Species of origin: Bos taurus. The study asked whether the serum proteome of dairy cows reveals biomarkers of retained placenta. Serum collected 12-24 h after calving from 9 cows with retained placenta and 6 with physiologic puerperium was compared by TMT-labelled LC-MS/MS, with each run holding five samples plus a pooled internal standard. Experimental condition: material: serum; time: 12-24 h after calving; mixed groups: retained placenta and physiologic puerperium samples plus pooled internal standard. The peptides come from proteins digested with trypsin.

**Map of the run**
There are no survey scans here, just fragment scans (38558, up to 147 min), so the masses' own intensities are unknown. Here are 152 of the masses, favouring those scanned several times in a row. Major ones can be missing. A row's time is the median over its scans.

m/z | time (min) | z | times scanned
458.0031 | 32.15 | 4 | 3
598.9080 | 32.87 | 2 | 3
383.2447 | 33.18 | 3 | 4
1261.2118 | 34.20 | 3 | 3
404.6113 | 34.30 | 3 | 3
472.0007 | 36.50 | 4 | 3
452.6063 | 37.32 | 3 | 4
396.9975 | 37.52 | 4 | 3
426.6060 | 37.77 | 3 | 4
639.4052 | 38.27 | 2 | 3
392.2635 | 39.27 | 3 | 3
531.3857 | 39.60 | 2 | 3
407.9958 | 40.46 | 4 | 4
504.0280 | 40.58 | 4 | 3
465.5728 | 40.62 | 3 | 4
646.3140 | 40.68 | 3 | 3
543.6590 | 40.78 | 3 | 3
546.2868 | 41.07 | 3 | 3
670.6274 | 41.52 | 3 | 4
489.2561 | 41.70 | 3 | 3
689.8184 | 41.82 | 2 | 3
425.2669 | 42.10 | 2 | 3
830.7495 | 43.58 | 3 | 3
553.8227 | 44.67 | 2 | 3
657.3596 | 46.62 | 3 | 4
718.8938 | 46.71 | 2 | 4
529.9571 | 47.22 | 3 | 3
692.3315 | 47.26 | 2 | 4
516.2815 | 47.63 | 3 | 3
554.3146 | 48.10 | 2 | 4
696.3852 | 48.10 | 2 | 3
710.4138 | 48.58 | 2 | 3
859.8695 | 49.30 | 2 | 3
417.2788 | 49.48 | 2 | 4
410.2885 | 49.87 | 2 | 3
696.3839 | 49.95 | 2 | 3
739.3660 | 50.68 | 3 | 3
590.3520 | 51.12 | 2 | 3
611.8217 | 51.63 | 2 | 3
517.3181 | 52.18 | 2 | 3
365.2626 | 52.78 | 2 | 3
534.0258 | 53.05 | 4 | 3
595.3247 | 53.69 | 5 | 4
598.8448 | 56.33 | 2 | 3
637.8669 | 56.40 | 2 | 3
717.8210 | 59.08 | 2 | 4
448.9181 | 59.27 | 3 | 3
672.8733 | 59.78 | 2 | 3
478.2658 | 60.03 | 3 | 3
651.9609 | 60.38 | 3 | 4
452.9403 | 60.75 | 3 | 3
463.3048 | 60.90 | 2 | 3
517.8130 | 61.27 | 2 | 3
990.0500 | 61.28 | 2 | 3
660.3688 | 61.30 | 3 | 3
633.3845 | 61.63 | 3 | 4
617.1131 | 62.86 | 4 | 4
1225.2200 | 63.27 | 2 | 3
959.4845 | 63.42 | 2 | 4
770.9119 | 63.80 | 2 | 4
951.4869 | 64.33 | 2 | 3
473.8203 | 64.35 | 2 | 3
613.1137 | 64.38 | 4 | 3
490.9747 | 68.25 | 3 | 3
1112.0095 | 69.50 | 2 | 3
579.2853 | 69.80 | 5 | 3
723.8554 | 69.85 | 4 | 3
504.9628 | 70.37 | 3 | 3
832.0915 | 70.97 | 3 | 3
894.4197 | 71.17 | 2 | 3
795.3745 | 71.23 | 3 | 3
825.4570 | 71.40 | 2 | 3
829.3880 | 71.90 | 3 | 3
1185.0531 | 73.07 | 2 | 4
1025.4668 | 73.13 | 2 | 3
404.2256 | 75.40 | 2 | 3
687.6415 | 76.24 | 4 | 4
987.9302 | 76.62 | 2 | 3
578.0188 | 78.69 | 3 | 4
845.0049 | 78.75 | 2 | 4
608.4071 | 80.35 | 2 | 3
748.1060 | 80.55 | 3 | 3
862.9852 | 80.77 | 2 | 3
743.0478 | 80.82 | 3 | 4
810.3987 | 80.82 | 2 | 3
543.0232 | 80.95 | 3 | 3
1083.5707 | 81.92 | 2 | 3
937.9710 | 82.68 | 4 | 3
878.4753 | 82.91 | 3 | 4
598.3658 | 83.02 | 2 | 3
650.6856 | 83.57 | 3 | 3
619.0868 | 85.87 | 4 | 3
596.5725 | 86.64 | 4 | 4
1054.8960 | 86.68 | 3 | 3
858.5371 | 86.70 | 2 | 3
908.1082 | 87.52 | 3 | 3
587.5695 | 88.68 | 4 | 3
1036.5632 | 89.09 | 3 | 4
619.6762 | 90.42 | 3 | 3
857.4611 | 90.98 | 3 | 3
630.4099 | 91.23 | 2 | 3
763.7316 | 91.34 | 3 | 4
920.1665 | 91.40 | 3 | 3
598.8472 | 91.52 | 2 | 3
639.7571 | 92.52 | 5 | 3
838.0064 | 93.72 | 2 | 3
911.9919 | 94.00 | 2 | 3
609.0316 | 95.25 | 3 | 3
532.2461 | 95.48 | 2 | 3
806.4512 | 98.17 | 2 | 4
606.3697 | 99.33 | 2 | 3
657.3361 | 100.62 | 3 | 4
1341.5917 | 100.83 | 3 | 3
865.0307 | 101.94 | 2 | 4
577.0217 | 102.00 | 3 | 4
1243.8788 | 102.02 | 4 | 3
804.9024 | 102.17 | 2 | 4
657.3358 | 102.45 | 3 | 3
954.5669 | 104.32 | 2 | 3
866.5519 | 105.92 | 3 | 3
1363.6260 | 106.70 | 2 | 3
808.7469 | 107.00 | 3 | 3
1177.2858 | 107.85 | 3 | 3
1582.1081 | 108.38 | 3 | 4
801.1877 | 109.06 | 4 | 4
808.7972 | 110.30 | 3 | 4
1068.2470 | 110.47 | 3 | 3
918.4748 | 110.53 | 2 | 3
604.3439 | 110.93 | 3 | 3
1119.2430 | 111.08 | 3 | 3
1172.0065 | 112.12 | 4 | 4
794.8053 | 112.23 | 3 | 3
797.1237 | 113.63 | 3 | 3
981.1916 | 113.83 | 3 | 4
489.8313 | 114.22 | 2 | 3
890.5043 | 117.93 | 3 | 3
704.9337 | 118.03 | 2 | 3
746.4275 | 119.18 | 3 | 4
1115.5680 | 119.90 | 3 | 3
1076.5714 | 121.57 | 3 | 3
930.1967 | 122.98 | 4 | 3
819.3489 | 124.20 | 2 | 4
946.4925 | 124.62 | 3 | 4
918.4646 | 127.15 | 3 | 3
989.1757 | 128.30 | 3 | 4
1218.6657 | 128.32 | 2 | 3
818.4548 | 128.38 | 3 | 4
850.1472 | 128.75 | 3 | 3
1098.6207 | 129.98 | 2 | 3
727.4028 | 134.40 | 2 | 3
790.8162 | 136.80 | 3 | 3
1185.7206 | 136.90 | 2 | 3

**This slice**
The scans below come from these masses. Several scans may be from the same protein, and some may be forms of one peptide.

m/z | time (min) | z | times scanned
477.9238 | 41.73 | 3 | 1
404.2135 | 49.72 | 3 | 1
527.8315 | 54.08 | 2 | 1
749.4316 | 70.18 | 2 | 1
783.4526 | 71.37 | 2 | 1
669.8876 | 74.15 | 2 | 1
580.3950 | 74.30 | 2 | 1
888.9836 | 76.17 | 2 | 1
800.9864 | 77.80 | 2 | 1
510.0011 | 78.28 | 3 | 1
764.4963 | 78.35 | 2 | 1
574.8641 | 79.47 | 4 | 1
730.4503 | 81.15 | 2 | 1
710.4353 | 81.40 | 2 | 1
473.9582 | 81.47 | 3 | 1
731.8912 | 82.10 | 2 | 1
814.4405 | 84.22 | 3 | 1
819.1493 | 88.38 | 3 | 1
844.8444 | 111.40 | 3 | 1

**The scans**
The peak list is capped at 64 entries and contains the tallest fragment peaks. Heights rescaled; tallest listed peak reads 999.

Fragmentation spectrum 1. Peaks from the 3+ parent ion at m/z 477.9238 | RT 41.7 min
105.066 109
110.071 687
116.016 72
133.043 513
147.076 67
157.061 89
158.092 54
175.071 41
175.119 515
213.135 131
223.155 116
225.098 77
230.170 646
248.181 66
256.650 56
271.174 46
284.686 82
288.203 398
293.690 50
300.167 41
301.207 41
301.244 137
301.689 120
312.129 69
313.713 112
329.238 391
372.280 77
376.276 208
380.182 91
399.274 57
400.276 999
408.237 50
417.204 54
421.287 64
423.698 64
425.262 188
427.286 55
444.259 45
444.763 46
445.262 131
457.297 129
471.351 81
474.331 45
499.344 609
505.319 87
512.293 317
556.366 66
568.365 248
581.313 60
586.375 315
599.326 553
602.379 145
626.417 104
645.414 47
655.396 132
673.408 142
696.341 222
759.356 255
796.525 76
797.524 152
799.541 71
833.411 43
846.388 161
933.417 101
Best candidate: (+229.16)-VAVSSC(+57.02)SSHIR
Posterior probability: 99%
Other candidates: none found
From: Lipopolysaccharide-binding protein (LBP, Q2TBI0)
Annotated peaks: 110.071 immonium H, 133.043 immonium C(cam), 147.076 int SS-CO, 157.061 int SS-H2O, 158.092 y(1)-NH3, 175.071 int SS, 175.119 y(1), 213.135 y(3)^2+, 225.098 int SH, 230.170 whole tag, 256.650 y(4)^2+, 271.174 y(2)-NH3, 288.203 y(2), 300.167 y(5)^2+, 301.244 a(1), 312.129 int SSH, 329.238 b(1), 372.280 a(2), 380.182 y(6)^2+, 400.276 b(2), 408.237 y(3)-NH3, 423.698 y(7)^2+, 425.262 y(3), 471.351 a(3), 499.344 b(3), 512.293 y(4), 568.365 b(4)-H2O, 581.313 y(5)-H2O, 586.375 b(4), 599.326 y(5), 645.414 a(5), 655.396 b(5)-H2O, 673.408 b(5), 759.356 y(6), 846.388 y(7), 933.417 y(8)

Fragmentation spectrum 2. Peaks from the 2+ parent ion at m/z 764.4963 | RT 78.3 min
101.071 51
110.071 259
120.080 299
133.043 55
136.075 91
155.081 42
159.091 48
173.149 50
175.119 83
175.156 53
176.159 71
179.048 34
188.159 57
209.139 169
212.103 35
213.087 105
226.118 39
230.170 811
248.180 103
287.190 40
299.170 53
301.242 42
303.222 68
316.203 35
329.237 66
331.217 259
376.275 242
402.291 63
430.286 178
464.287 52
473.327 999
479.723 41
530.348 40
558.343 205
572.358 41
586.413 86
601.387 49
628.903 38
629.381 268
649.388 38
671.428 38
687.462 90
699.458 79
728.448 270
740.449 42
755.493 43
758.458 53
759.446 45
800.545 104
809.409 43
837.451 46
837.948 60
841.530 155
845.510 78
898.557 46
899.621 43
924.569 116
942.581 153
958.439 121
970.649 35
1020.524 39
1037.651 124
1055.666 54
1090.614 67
Best candidate: (+229.16)-TVQAVLTIPK(+229.16)
Posterior probability: 99%
Other candidates: none found
From: Pigment epithelium-derived factor (SERPINF1, Q95121)
Annotated peaks: 101.071 immonium Q, 230.170 whole tag, 299.170 int VQA, 303.222 a(1), 331.217 b(1), 376.275 y(1), 402.291 a(2), 430.286 b(2), 473.327 y(2), 530.348 a(3), 558.343 b(3), 586.413 y(3), 601.387 a(4), 629.381 b(4), 687.462 y(4), 728.448 b(5), 755.493 precursor-H2O^2+, 800.545 y(5), 841.530 b(6), 924.569 b(7)-H2O, 942.581 b(7), 970.649 y(7), 1037.651 b(8)-H2O, 1055.666 b(8)

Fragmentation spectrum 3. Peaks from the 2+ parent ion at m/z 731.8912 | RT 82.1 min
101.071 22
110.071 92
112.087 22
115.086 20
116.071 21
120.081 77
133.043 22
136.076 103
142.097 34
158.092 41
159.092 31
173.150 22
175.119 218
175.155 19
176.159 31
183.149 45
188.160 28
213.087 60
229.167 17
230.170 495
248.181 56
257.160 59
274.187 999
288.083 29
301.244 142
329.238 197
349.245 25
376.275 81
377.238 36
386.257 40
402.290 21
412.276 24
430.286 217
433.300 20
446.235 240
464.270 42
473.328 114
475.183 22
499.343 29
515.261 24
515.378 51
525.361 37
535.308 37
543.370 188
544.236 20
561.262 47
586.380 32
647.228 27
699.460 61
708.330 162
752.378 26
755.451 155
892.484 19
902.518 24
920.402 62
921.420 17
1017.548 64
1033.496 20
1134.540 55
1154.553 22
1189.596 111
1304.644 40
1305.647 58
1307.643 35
Best candidate: (+229.16)-VTLPDFN(+0.98)GDVR
Posterior probability: 99%
Other candidates: none found
From: Lipopolysaccharide-binding protein (LBP, Q2TBI0)
Annotated peaks: 112.087 immonium R-NH3, 120.081 immonium F, 158.092 y(1)-NH3, 175.119 y(1), 213.087 int PD, 230.170 whole tag, 257.160 y(2)-NH3, 274.187 y(2), 288.083 int N(+0.98)GD, 301.244 a(1), 329.238 b(1), 402.290 a(2), 412.276 b(2)-H2O, 430.286 b(2), 446.235 y(4), 475.183 int PDFN(+0.98), 515.378 a(3), 525.361 b(3)-H2O, 543.370 b(3), 544.236 y(5)-NH3, 561.262 y(5), 647.228 int PDFN(+0.98)GD, 708.330 y(6), 755.451 b(5), 902.518 b(6), 920.402 y(8), 1017.548 b(7), 1033.496 y(9), 1134.540 y(10), 1189.596 b(9)

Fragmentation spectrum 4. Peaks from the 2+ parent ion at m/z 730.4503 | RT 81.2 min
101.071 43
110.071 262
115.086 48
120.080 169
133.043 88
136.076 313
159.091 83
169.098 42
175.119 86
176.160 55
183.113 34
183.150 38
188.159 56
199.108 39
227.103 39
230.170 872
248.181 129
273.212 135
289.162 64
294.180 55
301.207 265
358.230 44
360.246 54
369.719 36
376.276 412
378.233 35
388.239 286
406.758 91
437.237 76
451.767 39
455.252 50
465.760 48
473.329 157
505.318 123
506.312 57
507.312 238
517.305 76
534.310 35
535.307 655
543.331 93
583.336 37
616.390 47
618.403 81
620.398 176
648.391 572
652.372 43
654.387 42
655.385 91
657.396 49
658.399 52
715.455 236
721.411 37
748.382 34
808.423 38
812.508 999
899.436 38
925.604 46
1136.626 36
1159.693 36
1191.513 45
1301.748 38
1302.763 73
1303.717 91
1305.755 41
Best candidate: (+229.16)-ASFIPPLEK(+229.16)
Posterior probability: 99%
Other candidates: none found
From: Pigment epithelium-derived factor (SERPINF1, Q95121)
Annotated peaks: 120.080 immonium F, 230.170 whole tag, 273.212 a(1), 301.207 b(1), 358.230 y(4)^2+, 360.246 a(2), 376.276 y(1), 388.239 b(2), 406.758 y(5)^2+, 437.237 int PPLE, 505.318 y(2), 507.312 a(3), 535.307 b(3), 618.403 y(3), 620.398 a(4), 648.391 b(4), 715.455 y(4), 812.508 y(5), 1159.693 y(8)

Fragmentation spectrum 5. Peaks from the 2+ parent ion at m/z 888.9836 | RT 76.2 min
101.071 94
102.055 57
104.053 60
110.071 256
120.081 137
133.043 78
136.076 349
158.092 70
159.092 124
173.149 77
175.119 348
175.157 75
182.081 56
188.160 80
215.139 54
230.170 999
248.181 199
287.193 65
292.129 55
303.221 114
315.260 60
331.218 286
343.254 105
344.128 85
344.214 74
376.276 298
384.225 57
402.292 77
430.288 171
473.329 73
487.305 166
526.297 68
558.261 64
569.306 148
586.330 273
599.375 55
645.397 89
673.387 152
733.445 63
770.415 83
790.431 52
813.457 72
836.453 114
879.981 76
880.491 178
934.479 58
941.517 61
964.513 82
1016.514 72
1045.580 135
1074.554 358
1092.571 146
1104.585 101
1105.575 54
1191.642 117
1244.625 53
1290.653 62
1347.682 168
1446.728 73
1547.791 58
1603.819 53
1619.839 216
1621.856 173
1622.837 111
Best candidate: (+229.16)-TVGWYQQVPGSGLR
Posterior probability: 99%
Other candidates: none found
From: Ig lamda chain variable region (A0A6B9SCG2)
Annotated peaks: 101.071 immonium Q, 136.076 immonium Y, 158.092 y(1)-NH3, 159.092 immonium W, 175.119 y(1), 230.170 whole tag, 292.129 int YQ, 303.221 a(1), 331.218 b(1), 402.292 a(2), 430.288 b(2), 487.305 b(3), 569.306 y(6)-NH3, 586.330 y(6), 673.387 b(4), 813.457 y(8), 836.453 b(5), 879.981 precursor-H2O^2+, 941.517 y(9), 964.513 b(6), 1074.554 b(7)-H2O, 1092.571 b(7), 1104.585 y(10), 1191.642 b(8), 1290.653 y(11), 1347.682 y(12), 1446.728 y(13)

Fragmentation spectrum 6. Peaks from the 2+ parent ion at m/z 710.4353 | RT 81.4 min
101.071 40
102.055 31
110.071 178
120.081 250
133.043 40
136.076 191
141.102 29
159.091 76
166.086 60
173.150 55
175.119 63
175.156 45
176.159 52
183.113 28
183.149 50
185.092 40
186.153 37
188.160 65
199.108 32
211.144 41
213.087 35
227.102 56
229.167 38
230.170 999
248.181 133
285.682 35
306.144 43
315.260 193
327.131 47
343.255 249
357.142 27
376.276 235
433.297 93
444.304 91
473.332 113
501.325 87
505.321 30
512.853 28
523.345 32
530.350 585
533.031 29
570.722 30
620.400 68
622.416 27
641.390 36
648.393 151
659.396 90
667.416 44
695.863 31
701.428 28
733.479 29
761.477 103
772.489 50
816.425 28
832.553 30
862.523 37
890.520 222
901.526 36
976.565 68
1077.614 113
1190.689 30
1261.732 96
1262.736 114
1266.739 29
Best candidate: (+229.16)-ITGFLEPGK(+229.16)
Posterior probability: 99%
Other candidates: none found
From: Lipopolysaccharide-binding protein (LBP, Q2TBI0)
Annotated peaks: 102.055 immonium E, 120.081 immonium F, 199.108 int EP-CO, 227.102 int EP, 230.170 whole tag, 306.144 int TGF, 315.260 a(1), 343.255 b(1), 376.276 y(1), 433.297 y(2), 444.304 b(2), 473.332 a(3), 501.325 b(3), 530.350 y(3), 620.400 a(4), 641.390 y(4)-H2O, 648.393 b(4), 659.396 y(4), 701.428 precursor-H2O^2+, 733.479 a(5), 761.477 b(5), 862.523 a(6), 890.520 b(6), 976.565 y(7), 1077.614 y(8)

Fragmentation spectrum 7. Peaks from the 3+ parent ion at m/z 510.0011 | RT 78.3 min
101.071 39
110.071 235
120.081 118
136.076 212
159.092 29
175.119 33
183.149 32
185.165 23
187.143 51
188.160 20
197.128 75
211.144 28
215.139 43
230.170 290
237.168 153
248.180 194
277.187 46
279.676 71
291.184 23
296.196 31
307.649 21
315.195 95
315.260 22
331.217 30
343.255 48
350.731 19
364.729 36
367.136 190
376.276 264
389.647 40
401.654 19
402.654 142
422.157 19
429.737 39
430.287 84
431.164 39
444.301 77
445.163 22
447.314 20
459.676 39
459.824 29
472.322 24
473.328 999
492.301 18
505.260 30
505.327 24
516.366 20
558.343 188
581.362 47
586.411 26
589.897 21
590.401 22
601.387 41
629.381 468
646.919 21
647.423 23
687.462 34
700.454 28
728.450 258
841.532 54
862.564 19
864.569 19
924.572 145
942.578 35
Same neutral mass as scan 2, in a different charge state and at about the same time. Shared peaks include that scan's b(4), b(5), b(6), b(7), y(1), y(2), y(3) and y(4).
Best candidate: (+229.16)-TVQAVLTIPK(+229.16)
Posterior probability: 99%
Other candidates: none found
From: Pigment epithelium-derived factor (SERPINF1, Q95121)
Annotated peaks: 101.071 immonium Q, 183.149 int IP-CO, 187.143 int LT-CO, 197.128 int LT-H2O, 211.144 int IP, 215.139 int LT, 230.170 whole tag, 237.168 y(2)^2+, 331.217 b(1), 376.276 y(1), 430.287 b(2), 473.328 y(2), 558.343 b(3), 586.411 y(3), 601.387 a(4), 629.381 b(4), 687.462 y(4), 700.454 a(5), 728.450 b(5), 841.532 b(6), 924.572 b(7)-H2O, 942.578 b(7)

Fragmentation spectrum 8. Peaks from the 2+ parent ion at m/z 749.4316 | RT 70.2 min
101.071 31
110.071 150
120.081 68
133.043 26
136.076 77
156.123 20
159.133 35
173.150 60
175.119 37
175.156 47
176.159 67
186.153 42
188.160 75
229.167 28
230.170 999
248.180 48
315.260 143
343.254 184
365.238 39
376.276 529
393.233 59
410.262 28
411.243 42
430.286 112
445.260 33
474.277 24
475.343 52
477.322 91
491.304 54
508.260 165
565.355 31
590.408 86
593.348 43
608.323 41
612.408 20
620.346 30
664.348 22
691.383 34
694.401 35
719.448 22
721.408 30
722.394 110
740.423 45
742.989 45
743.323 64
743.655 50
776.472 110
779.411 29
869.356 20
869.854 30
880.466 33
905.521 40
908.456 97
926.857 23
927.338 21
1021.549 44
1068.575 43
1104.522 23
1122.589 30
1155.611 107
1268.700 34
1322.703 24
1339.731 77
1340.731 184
Best candidate: (+229.16)-LSYEGELTK(+229.16)
Posterior probability: 99%
Other candidates: none found
From: Pigment epithelium-derived factor (SERPINF1, Q95121)
Annotated peaks: 136.076 immonium Y, 230.170 whole tag, 315.260 a(1), 343.254 b(1), 376.276 y(1), 430.286 b(2), 477.322 y(2), 565.355 a(3), 590.408 y(3), 593.348 b(3), 694.401 a(4), 719.448 y(4), 722.394 b(4), 740.423 precursor-H2O^2+, 776.472 y(5), 779.411 b(5), 880.466 a(6), 905.521 y(6), 908.456 b(6), 1021.549 b(7), 1068.575 y(7), 1122.589 b(8), 1155.611 y(8)

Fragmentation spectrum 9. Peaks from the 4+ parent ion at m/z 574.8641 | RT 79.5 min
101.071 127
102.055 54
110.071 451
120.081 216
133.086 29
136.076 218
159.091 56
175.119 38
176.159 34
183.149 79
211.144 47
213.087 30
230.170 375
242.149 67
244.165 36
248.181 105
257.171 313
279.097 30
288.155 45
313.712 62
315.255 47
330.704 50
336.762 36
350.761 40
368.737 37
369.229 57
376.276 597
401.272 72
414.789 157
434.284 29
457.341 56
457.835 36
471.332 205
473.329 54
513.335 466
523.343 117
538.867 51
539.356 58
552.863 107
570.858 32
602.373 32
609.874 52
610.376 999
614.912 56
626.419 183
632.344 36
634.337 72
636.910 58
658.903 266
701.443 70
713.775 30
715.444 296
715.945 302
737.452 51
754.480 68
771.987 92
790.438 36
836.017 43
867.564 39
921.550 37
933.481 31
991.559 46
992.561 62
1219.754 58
Best candidate: (+229.16)-K(+229.16)IQLYDPILQIHK(+229.16)
Posterior probability: 99%
Other candidates: none found
From: Lipopolysaccharide-binding protein (LBP, Q2TBI0)
Annotated peaks: 101.071 immonium Q, 110.071 immonium H, 136.076 immonium Y, 183.149 int PI-CO, 211.144 int PI, 213.087 int DP, 230.170 whole tag, 242.149 int IQ, 257.171 y(2)^2+, 279.097 int YD, 313.712 y(3)^2+, 350.761 b(2)^2+, 369.229 y(4)-NH3^2+, 376.276 y(1), 414.789 b(3)^2+, 434.284 y(5)^2+, 471.332 b(4)^2+, 513.335 y(2), 539.356 y(7)^2+, 552.863 b(5)^2+, 610.376 b(6)^2+, 626.419 y(3), 658.903 b(7)^2+, 715.444 b(8)^2+, 715.945 b(8)^2+ M+1, 737.452 y(4)-NH3, 754.480 y(4), 771.987 b(9)^2+, 836.017 b(10)^2+, 867.564 y(5), 1219.754 b(6)

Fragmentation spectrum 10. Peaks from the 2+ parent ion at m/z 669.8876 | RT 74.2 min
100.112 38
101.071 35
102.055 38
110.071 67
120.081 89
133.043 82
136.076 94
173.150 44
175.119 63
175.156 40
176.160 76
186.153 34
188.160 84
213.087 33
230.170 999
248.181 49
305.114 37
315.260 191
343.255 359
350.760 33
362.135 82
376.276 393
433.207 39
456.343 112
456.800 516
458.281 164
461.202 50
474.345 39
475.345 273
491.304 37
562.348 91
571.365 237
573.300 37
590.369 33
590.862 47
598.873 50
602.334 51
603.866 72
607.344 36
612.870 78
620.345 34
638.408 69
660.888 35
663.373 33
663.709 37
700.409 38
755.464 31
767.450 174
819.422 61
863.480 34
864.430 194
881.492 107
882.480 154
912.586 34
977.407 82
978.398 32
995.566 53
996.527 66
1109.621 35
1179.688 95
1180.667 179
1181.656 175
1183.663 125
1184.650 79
Best candidate: (+229.16)-LDGSFDVK(+229.16)
Posterior probability: 99%
Other candidates: none found
From: Lipopolysaccharide-binding protein (LBP, Q2TBI0)
Annotated peaks: 120.081 immonium F, 230.170 whole tag, 315.260 a(1), 343.255 b(1), 376.276 y(1), 458.281 b(2), 475.345 y(2), 590.369 y(3), 602.334 b(4), 660.888 precursor-H2O^2+, 863.480 y(6)-H2O, 864.430 b(6), 881.492 y(6), 996.527 y(7)

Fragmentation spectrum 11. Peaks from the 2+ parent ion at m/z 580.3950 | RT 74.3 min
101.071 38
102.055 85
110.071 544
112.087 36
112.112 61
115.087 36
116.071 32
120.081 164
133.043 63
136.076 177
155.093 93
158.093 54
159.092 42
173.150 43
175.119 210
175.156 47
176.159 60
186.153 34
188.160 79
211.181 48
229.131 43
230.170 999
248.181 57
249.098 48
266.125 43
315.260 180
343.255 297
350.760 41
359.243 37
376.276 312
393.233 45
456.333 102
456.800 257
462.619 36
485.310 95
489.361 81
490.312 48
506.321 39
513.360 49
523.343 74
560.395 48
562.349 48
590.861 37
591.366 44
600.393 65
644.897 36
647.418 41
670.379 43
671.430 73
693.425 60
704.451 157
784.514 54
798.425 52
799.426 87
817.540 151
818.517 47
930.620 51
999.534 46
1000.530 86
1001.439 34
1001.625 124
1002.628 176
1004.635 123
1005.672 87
Best candidate: (+229.16)-LLGSALK(+229.16)
Posterior probability: 99%
Other candidates: none found
From: Lipopolysaccharide-binding protein (LBP, Q2TBI0)
Annotated peaks: 230.170 whole tag, 315.260 a(1), 343.255 b(1), 376.276 y(1), 489.361 y(2), 513.360 b(3), 560.395 y(3), 600.393 b(4), 671.430 b(5), 704.451 y(5), 784.514 b(6), 817.540 y(6)

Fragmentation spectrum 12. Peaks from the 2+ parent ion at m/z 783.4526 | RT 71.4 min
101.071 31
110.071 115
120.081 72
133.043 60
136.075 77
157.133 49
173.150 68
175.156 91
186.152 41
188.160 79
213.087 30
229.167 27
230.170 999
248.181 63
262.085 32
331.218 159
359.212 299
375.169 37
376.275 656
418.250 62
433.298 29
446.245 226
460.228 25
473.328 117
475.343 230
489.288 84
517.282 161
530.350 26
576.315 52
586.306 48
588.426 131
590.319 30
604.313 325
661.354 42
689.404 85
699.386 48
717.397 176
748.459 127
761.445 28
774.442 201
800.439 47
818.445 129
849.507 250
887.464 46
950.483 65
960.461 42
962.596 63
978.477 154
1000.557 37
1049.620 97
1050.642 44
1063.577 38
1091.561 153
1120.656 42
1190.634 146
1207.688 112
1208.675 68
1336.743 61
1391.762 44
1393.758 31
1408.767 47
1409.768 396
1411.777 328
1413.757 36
Best candidate: (+229.16)-ESATVTC(+57.02)LVK(+229.16)
Posterior probability: 99%
Other candidates: none found
Annotated peaks: 133.043 immonium C(cam), 230.170 whole tag, 262.085 int TC(+57.02), 331.218 a(1), 359.212 b(1), 375.169 int TC(+57.02)L, 376.275 y(1), 418.250 a(2), 446.245 b(2), 475.343 y(2), 489.288 a(3), 517.282 b(3), 588.426 y(3), 689.404 a(5), 699.386 b(5)-H2O, 717.397 b(5), 748.459 y(4), 774.442 precursor-H2O^2+, 800.439 b(6)-H2O, 818.445 b(6), 849.507 y(5), 950.483 a(7), 960.461 b(7)-H2O, 978.477 b(7), 1049.620 y(7), 1091.561 b(8), 1120.656 y(8), 1190.634 b(9), 1207.688 y(9)

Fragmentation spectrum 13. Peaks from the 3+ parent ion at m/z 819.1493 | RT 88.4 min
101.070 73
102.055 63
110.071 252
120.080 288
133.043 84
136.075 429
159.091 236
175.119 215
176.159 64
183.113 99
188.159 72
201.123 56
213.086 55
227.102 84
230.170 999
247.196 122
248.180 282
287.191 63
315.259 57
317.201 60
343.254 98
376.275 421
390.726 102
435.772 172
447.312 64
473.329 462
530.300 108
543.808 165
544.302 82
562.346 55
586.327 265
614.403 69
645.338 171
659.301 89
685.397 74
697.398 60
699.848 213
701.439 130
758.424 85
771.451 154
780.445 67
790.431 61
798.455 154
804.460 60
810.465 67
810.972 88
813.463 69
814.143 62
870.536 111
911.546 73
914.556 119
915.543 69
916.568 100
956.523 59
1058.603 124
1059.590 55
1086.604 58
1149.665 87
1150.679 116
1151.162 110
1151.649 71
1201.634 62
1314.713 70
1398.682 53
Best candidate: (+229.16)-GITISVNLLLDSEPSGRPK(+229.16) picked at isotope +1
Posterior probability: 95%
Other candidates: none found
From: Lipopolysaccharide-binding protein (LBP, Q2TBI0)
Annotated peaks: 102.055 immonium E, 230.170 whole tag, 287.191 b(1), 376.275 y(1), 435.772 y(6)^2+, 473.329 y(2), 543.808 y(8)^2+, 614.403 b(4), 701.439 b(5), 870.536 y(6), 914.556 b(7), 1086.604 y(8), 1201.634 y(9), 1314.713 y(10)

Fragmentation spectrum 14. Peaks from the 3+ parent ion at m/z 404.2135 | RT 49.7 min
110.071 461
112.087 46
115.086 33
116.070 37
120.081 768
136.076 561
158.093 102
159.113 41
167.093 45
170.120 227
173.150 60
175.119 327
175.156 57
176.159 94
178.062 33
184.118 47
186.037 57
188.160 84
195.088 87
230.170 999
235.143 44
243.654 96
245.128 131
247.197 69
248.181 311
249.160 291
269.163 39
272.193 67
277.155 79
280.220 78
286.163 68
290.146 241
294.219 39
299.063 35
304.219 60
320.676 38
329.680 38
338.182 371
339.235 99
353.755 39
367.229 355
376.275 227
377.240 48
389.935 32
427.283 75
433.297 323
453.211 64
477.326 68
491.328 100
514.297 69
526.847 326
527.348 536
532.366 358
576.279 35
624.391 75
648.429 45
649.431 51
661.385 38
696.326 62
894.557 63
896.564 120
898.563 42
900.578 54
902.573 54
Best candidate: (+229.16)-HFGSVDYR picked at isotope +1
Posterior probability: 99%
Other candidates: none found
From: Lipopolysaccharide-binding protein (LBP, Q2TBI0)
Annotated peaks: 110.071 immonium H, 112.087 immonium R-NH3, 120.081 immonium F, 136.076 immonium Y, 158.093 y(1)-NH3, 175.119 y(1), 184.118 b(1)^2+, 230.170 whole tag, 277.155 b(3)-H2O^2+, 286.163 b(3)^2+, 320.676 b(4)-H2O^2+, 329.680 b(4)^2+, 338.182 y(2), 339.235 a(1), 367.229 b(1), 453.211 y(3), 514.297 b(2), 696.326 y(6)

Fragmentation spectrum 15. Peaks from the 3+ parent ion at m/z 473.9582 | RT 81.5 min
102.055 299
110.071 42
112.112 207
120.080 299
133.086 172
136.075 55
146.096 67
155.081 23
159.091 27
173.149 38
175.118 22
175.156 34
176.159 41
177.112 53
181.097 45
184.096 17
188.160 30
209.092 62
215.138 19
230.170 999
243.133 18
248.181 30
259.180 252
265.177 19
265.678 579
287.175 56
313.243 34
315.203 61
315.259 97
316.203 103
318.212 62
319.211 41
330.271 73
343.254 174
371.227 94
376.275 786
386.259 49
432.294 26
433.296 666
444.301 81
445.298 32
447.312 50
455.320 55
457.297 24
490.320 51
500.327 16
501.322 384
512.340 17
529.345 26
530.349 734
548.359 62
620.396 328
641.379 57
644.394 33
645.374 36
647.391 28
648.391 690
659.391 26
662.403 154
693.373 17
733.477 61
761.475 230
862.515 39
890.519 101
The same neutral mass as scan 6, in a different charge state and at about the same time. Recurring here: that scan's b(3), b(4), b(5), b(6), y(1), y(2), y(3) and y(4).
Best candidate: (+229.16)-ITGFLEPGK(+229.16)
Posterior probability: 99%
Other candidates: none found
From: Lipopolysaccharide-binding protein (LBP, Q2TBI0)
Annotated peaks: 102.055 immonium E, 120.080 immonium F, 155.081 int PG, 215.138 int LE-CO, 230.170 whole tag, 243.133 int LE, 265.678 y(3)^2+, 315.259 a(1), 343.254 b(1), 376.275 y(1), 433.296 y(2), 444.301 b(2), 501.322 b(3), 512.340 y(3)-H2O, 530.349 y(3), 620.396 a(4), 641.379 y(4)-H2O, 648.391 b(4), 659.391 y(4), 733.477 a(5), 761.475 b(5), 890.519 b(6)

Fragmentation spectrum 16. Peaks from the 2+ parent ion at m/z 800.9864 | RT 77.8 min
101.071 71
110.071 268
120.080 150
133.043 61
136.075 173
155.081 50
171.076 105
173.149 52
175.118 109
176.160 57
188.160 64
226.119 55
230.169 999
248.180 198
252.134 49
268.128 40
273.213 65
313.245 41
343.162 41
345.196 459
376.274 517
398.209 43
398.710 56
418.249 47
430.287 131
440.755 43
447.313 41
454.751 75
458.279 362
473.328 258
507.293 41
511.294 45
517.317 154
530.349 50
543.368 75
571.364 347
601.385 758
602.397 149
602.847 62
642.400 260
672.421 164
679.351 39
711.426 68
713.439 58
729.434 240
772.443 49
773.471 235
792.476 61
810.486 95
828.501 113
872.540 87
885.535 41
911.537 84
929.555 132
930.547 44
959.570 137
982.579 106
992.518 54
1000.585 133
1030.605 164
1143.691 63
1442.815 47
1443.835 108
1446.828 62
Best candidate: (+229.16)-DLLASVTAPQK(+229.16)
Posterior probability: 99%
Other candidates: none found
From: Pigment epithelium-derived factor (SERPINF1, Q95121)
Annotated peaks: 101.071 immonium Q, 226.119 int PQ, 230.169 whole tag, 345.196 b(1), 376.274 y(1), 430.287 a(2), 458.279 b(2), 507.293 y(8)-NH3^2+, 543.368 a(3), 571.364 b(3), 601.385 y(3), 642.400 b(4), 672.421 y(4), 711.426 b(5)-H2O, 729.434 b(5), 773.471 y(5), 792.476 precursor-NH3^2+, 810.486 b(6)-H2O, 828.501 b(6), 872.540 y(6), 911.537 b(7)-H2O, 929.555 b(7), 959.570 y(7), 982.579 b(8)-H2O, 1000.585 b(8), 1030.605 y(8), 1143.691 y(9)

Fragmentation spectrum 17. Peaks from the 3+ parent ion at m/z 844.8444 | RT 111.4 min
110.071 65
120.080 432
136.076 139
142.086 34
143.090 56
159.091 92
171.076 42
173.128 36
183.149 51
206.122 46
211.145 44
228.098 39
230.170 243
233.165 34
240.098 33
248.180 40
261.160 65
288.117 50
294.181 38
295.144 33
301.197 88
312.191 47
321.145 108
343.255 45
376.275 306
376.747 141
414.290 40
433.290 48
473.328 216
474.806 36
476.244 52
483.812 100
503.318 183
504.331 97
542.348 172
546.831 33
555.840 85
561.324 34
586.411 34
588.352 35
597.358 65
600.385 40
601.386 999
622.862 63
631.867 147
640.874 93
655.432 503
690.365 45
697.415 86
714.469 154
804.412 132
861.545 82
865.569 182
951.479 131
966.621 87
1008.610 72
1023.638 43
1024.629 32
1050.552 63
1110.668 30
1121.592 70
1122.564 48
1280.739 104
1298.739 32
Best candidate: (+229.16)-IAQLPLTGSTSIIFFLPQK(+229.16)
Posterior probability: 99%
Other candidates: none found
From: Pigment epithelium-derived factor (SERPINF1, Q95121)
Annotated peaks: 120.080 immonium F, 183.149 int LP-CO, 211.145 int LP, 230.170 whole tag, 233.165 int IF-CO, 261.160 int IF, 294.181 int PLT-H2O, 295.144 int FF, 301.197 y(3)^2+, 312.191 int PLT, 343.255 b(1), 376.275 y(1), 414.290 b(2), 504.331 y(2), 542.348 b(3), 601.386 y(3), 655.432 b(4), 714.469 y(4), 861.545 y(5), 865.569 b(6), 966.621 b(7), 1008.610 y(6), 1023.638 b(8), 1110.668 b(9), 1280.739 b(11)-H2O, 1298.739 b(11)

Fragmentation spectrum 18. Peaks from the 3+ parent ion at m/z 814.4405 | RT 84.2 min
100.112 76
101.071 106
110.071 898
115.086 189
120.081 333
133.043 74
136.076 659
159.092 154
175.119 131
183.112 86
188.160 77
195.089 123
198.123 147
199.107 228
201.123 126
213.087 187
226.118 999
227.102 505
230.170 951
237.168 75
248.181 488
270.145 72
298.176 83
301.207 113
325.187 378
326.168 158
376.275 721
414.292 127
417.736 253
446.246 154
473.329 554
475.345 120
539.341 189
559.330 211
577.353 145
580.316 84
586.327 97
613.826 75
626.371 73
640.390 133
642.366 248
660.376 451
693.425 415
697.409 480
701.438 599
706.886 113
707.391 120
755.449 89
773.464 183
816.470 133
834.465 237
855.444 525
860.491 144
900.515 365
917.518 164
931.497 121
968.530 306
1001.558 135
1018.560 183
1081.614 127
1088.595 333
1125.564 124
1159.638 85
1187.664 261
Best candidate: (+229.16)-ALYYDLISNPDIHGTYK(+229.16)
Posterior probability: 99%
Other candidates: none found
From: Pigment epithelium-derived factor (SERPINF1, Q95121)
Annotated peaks: 110.071 immonium H, 136.076 immonium Y, 230.170 whole tag, 301.207 b(1), 326.168 int PDI, 376.275 y(1), 414.292 b(2), 417.736 y(5)^2+, 539.341 y(2), 577.353 b(3), 580.316 y(8)^2+, 640.390 y(3), 697.409 y(4), 834.465 y(5), 855.444 b(5), 968.530 b(6), 1081.614 b(7), 1159.638 y(8)

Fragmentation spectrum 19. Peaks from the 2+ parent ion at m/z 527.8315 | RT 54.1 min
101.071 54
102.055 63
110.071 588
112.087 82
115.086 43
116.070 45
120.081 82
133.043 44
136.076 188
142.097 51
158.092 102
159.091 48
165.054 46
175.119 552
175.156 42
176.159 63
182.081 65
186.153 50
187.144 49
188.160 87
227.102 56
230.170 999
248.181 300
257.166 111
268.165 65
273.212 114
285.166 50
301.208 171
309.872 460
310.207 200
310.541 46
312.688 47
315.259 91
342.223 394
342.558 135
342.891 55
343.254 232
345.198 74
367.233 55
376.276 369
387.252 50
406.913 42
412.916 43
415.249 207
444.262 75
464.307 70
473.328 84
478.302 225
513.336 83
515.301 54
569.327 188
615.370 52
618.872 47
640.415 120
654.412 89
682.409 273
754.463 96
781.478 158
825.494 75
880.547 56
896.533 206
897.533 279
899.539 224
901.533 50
Best candidate: (+229.16)-ANPGLVVR
Posterior probability: 99%
Other candidates: none found
From: Lipopolysaccharide-binding protein (LBP, Q2TBI0)
Annotated peaks: 112.087 immonium R-NH3, 158.092 y(1)-NH3, 175.119 y(1), 230.170 whole tag, 268.165 int PGL, 273.212 a(1), 301.208 b(1), 367.233 int PGLV, 387.252 a(2), 415.249 b(2), 569.327 b(4), 640.415 y(6), 654.412 a(5), 682.409 b(5), 754.463 y(7), 781.478 b(6), 880.547 b(7)

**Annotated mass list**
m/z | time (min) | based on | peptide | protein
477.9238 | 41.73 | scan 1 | (+229.16)-VAVSSC(+57.02)SSHIR | LBP
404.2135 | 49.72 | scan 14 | (+229.16)-HFGSVDYR picked at isotope +1 | LBP
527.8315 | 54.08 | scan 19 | (+229.16)-ANPGLVVR | LBP
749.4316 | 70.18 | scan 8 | (+229.16)-LSYEGELTK(+229.16) | SERPINF1
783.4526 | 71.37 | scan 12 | (+229.16)-ESATVTC(+57.02)LVK(+229.16) | -
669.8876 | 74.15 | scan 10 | (+229.16)-LDGSFDVK(+229.16) | LBP
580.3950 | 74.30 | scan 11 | (+229.16)-LLGSALK(+229.16) | LBP
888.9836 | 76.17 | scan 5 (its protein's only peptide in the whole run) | (+229.16)-TVGWYQQVPGSGLR | Ig lamda chain variable region (A0A6B9SCG2) (rests on one peptide)
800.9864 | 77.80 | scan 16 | (+229.16)-DLLASVTAPQK(+229.16) | SERPINF1
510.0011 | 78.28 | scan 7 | (+229.16)-TVQAVLTIPK(+229.16) | SERPINF1
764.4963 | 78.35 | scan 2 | (+229.16)-TVQAVLTIPK(+229.16) | SERPINF1
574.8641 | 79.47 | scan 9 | (+229.16)-K(+229.16)IQLYDPILQIHK(+229.16) | LBP
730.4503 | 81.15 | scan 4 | (+229.16)-ASFIPPLEK(+229.16) | SERPINF1
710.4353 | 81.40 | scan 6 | (+229.16)-ITGFLEPGK(+229.16) | LBP
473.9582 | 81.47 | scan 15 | (+229.16)-ITGFLEPGK(+229.16) | LBP
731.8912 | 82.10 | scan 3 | (+229.16)-VTLPDFN(+0.98)GDVR | LBP
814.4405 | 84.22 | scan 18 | (+229.16)-ALYYDLISNPDIHGTYK(+229.16) | SERPINF1
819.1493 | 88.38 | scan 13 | (+229.16)-GITISVNLLLDSEPSGRPK(+229.16) picked at isotope +1 | LBP
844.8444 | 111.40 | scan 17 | (+229.16)-IAQLPLTGSTSIIFFLPQK(+229.16) | SERPINF1

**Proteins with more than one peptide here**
- Scans 1, 3, 6, 9, 10, 11, 13, 14, 15 and 19: 9 peptides of Lipopolysaccharide-binding protein (LBP, Q2TBI0). These scans cover residues 26-33, 57-67, 70-77, 88-94, 125-132, 135-164, 398-406 and 455-467 of its 481 residues.
- Scans 2, 4, 7, 8, 16, 17 and 18: 6 peptides of Pigment epithelium-derived factor (SERPINF1, Q95121). These scans cover residues 105-132, 150-158, 261-279, 305-314 and 317-325 of its 416 residues.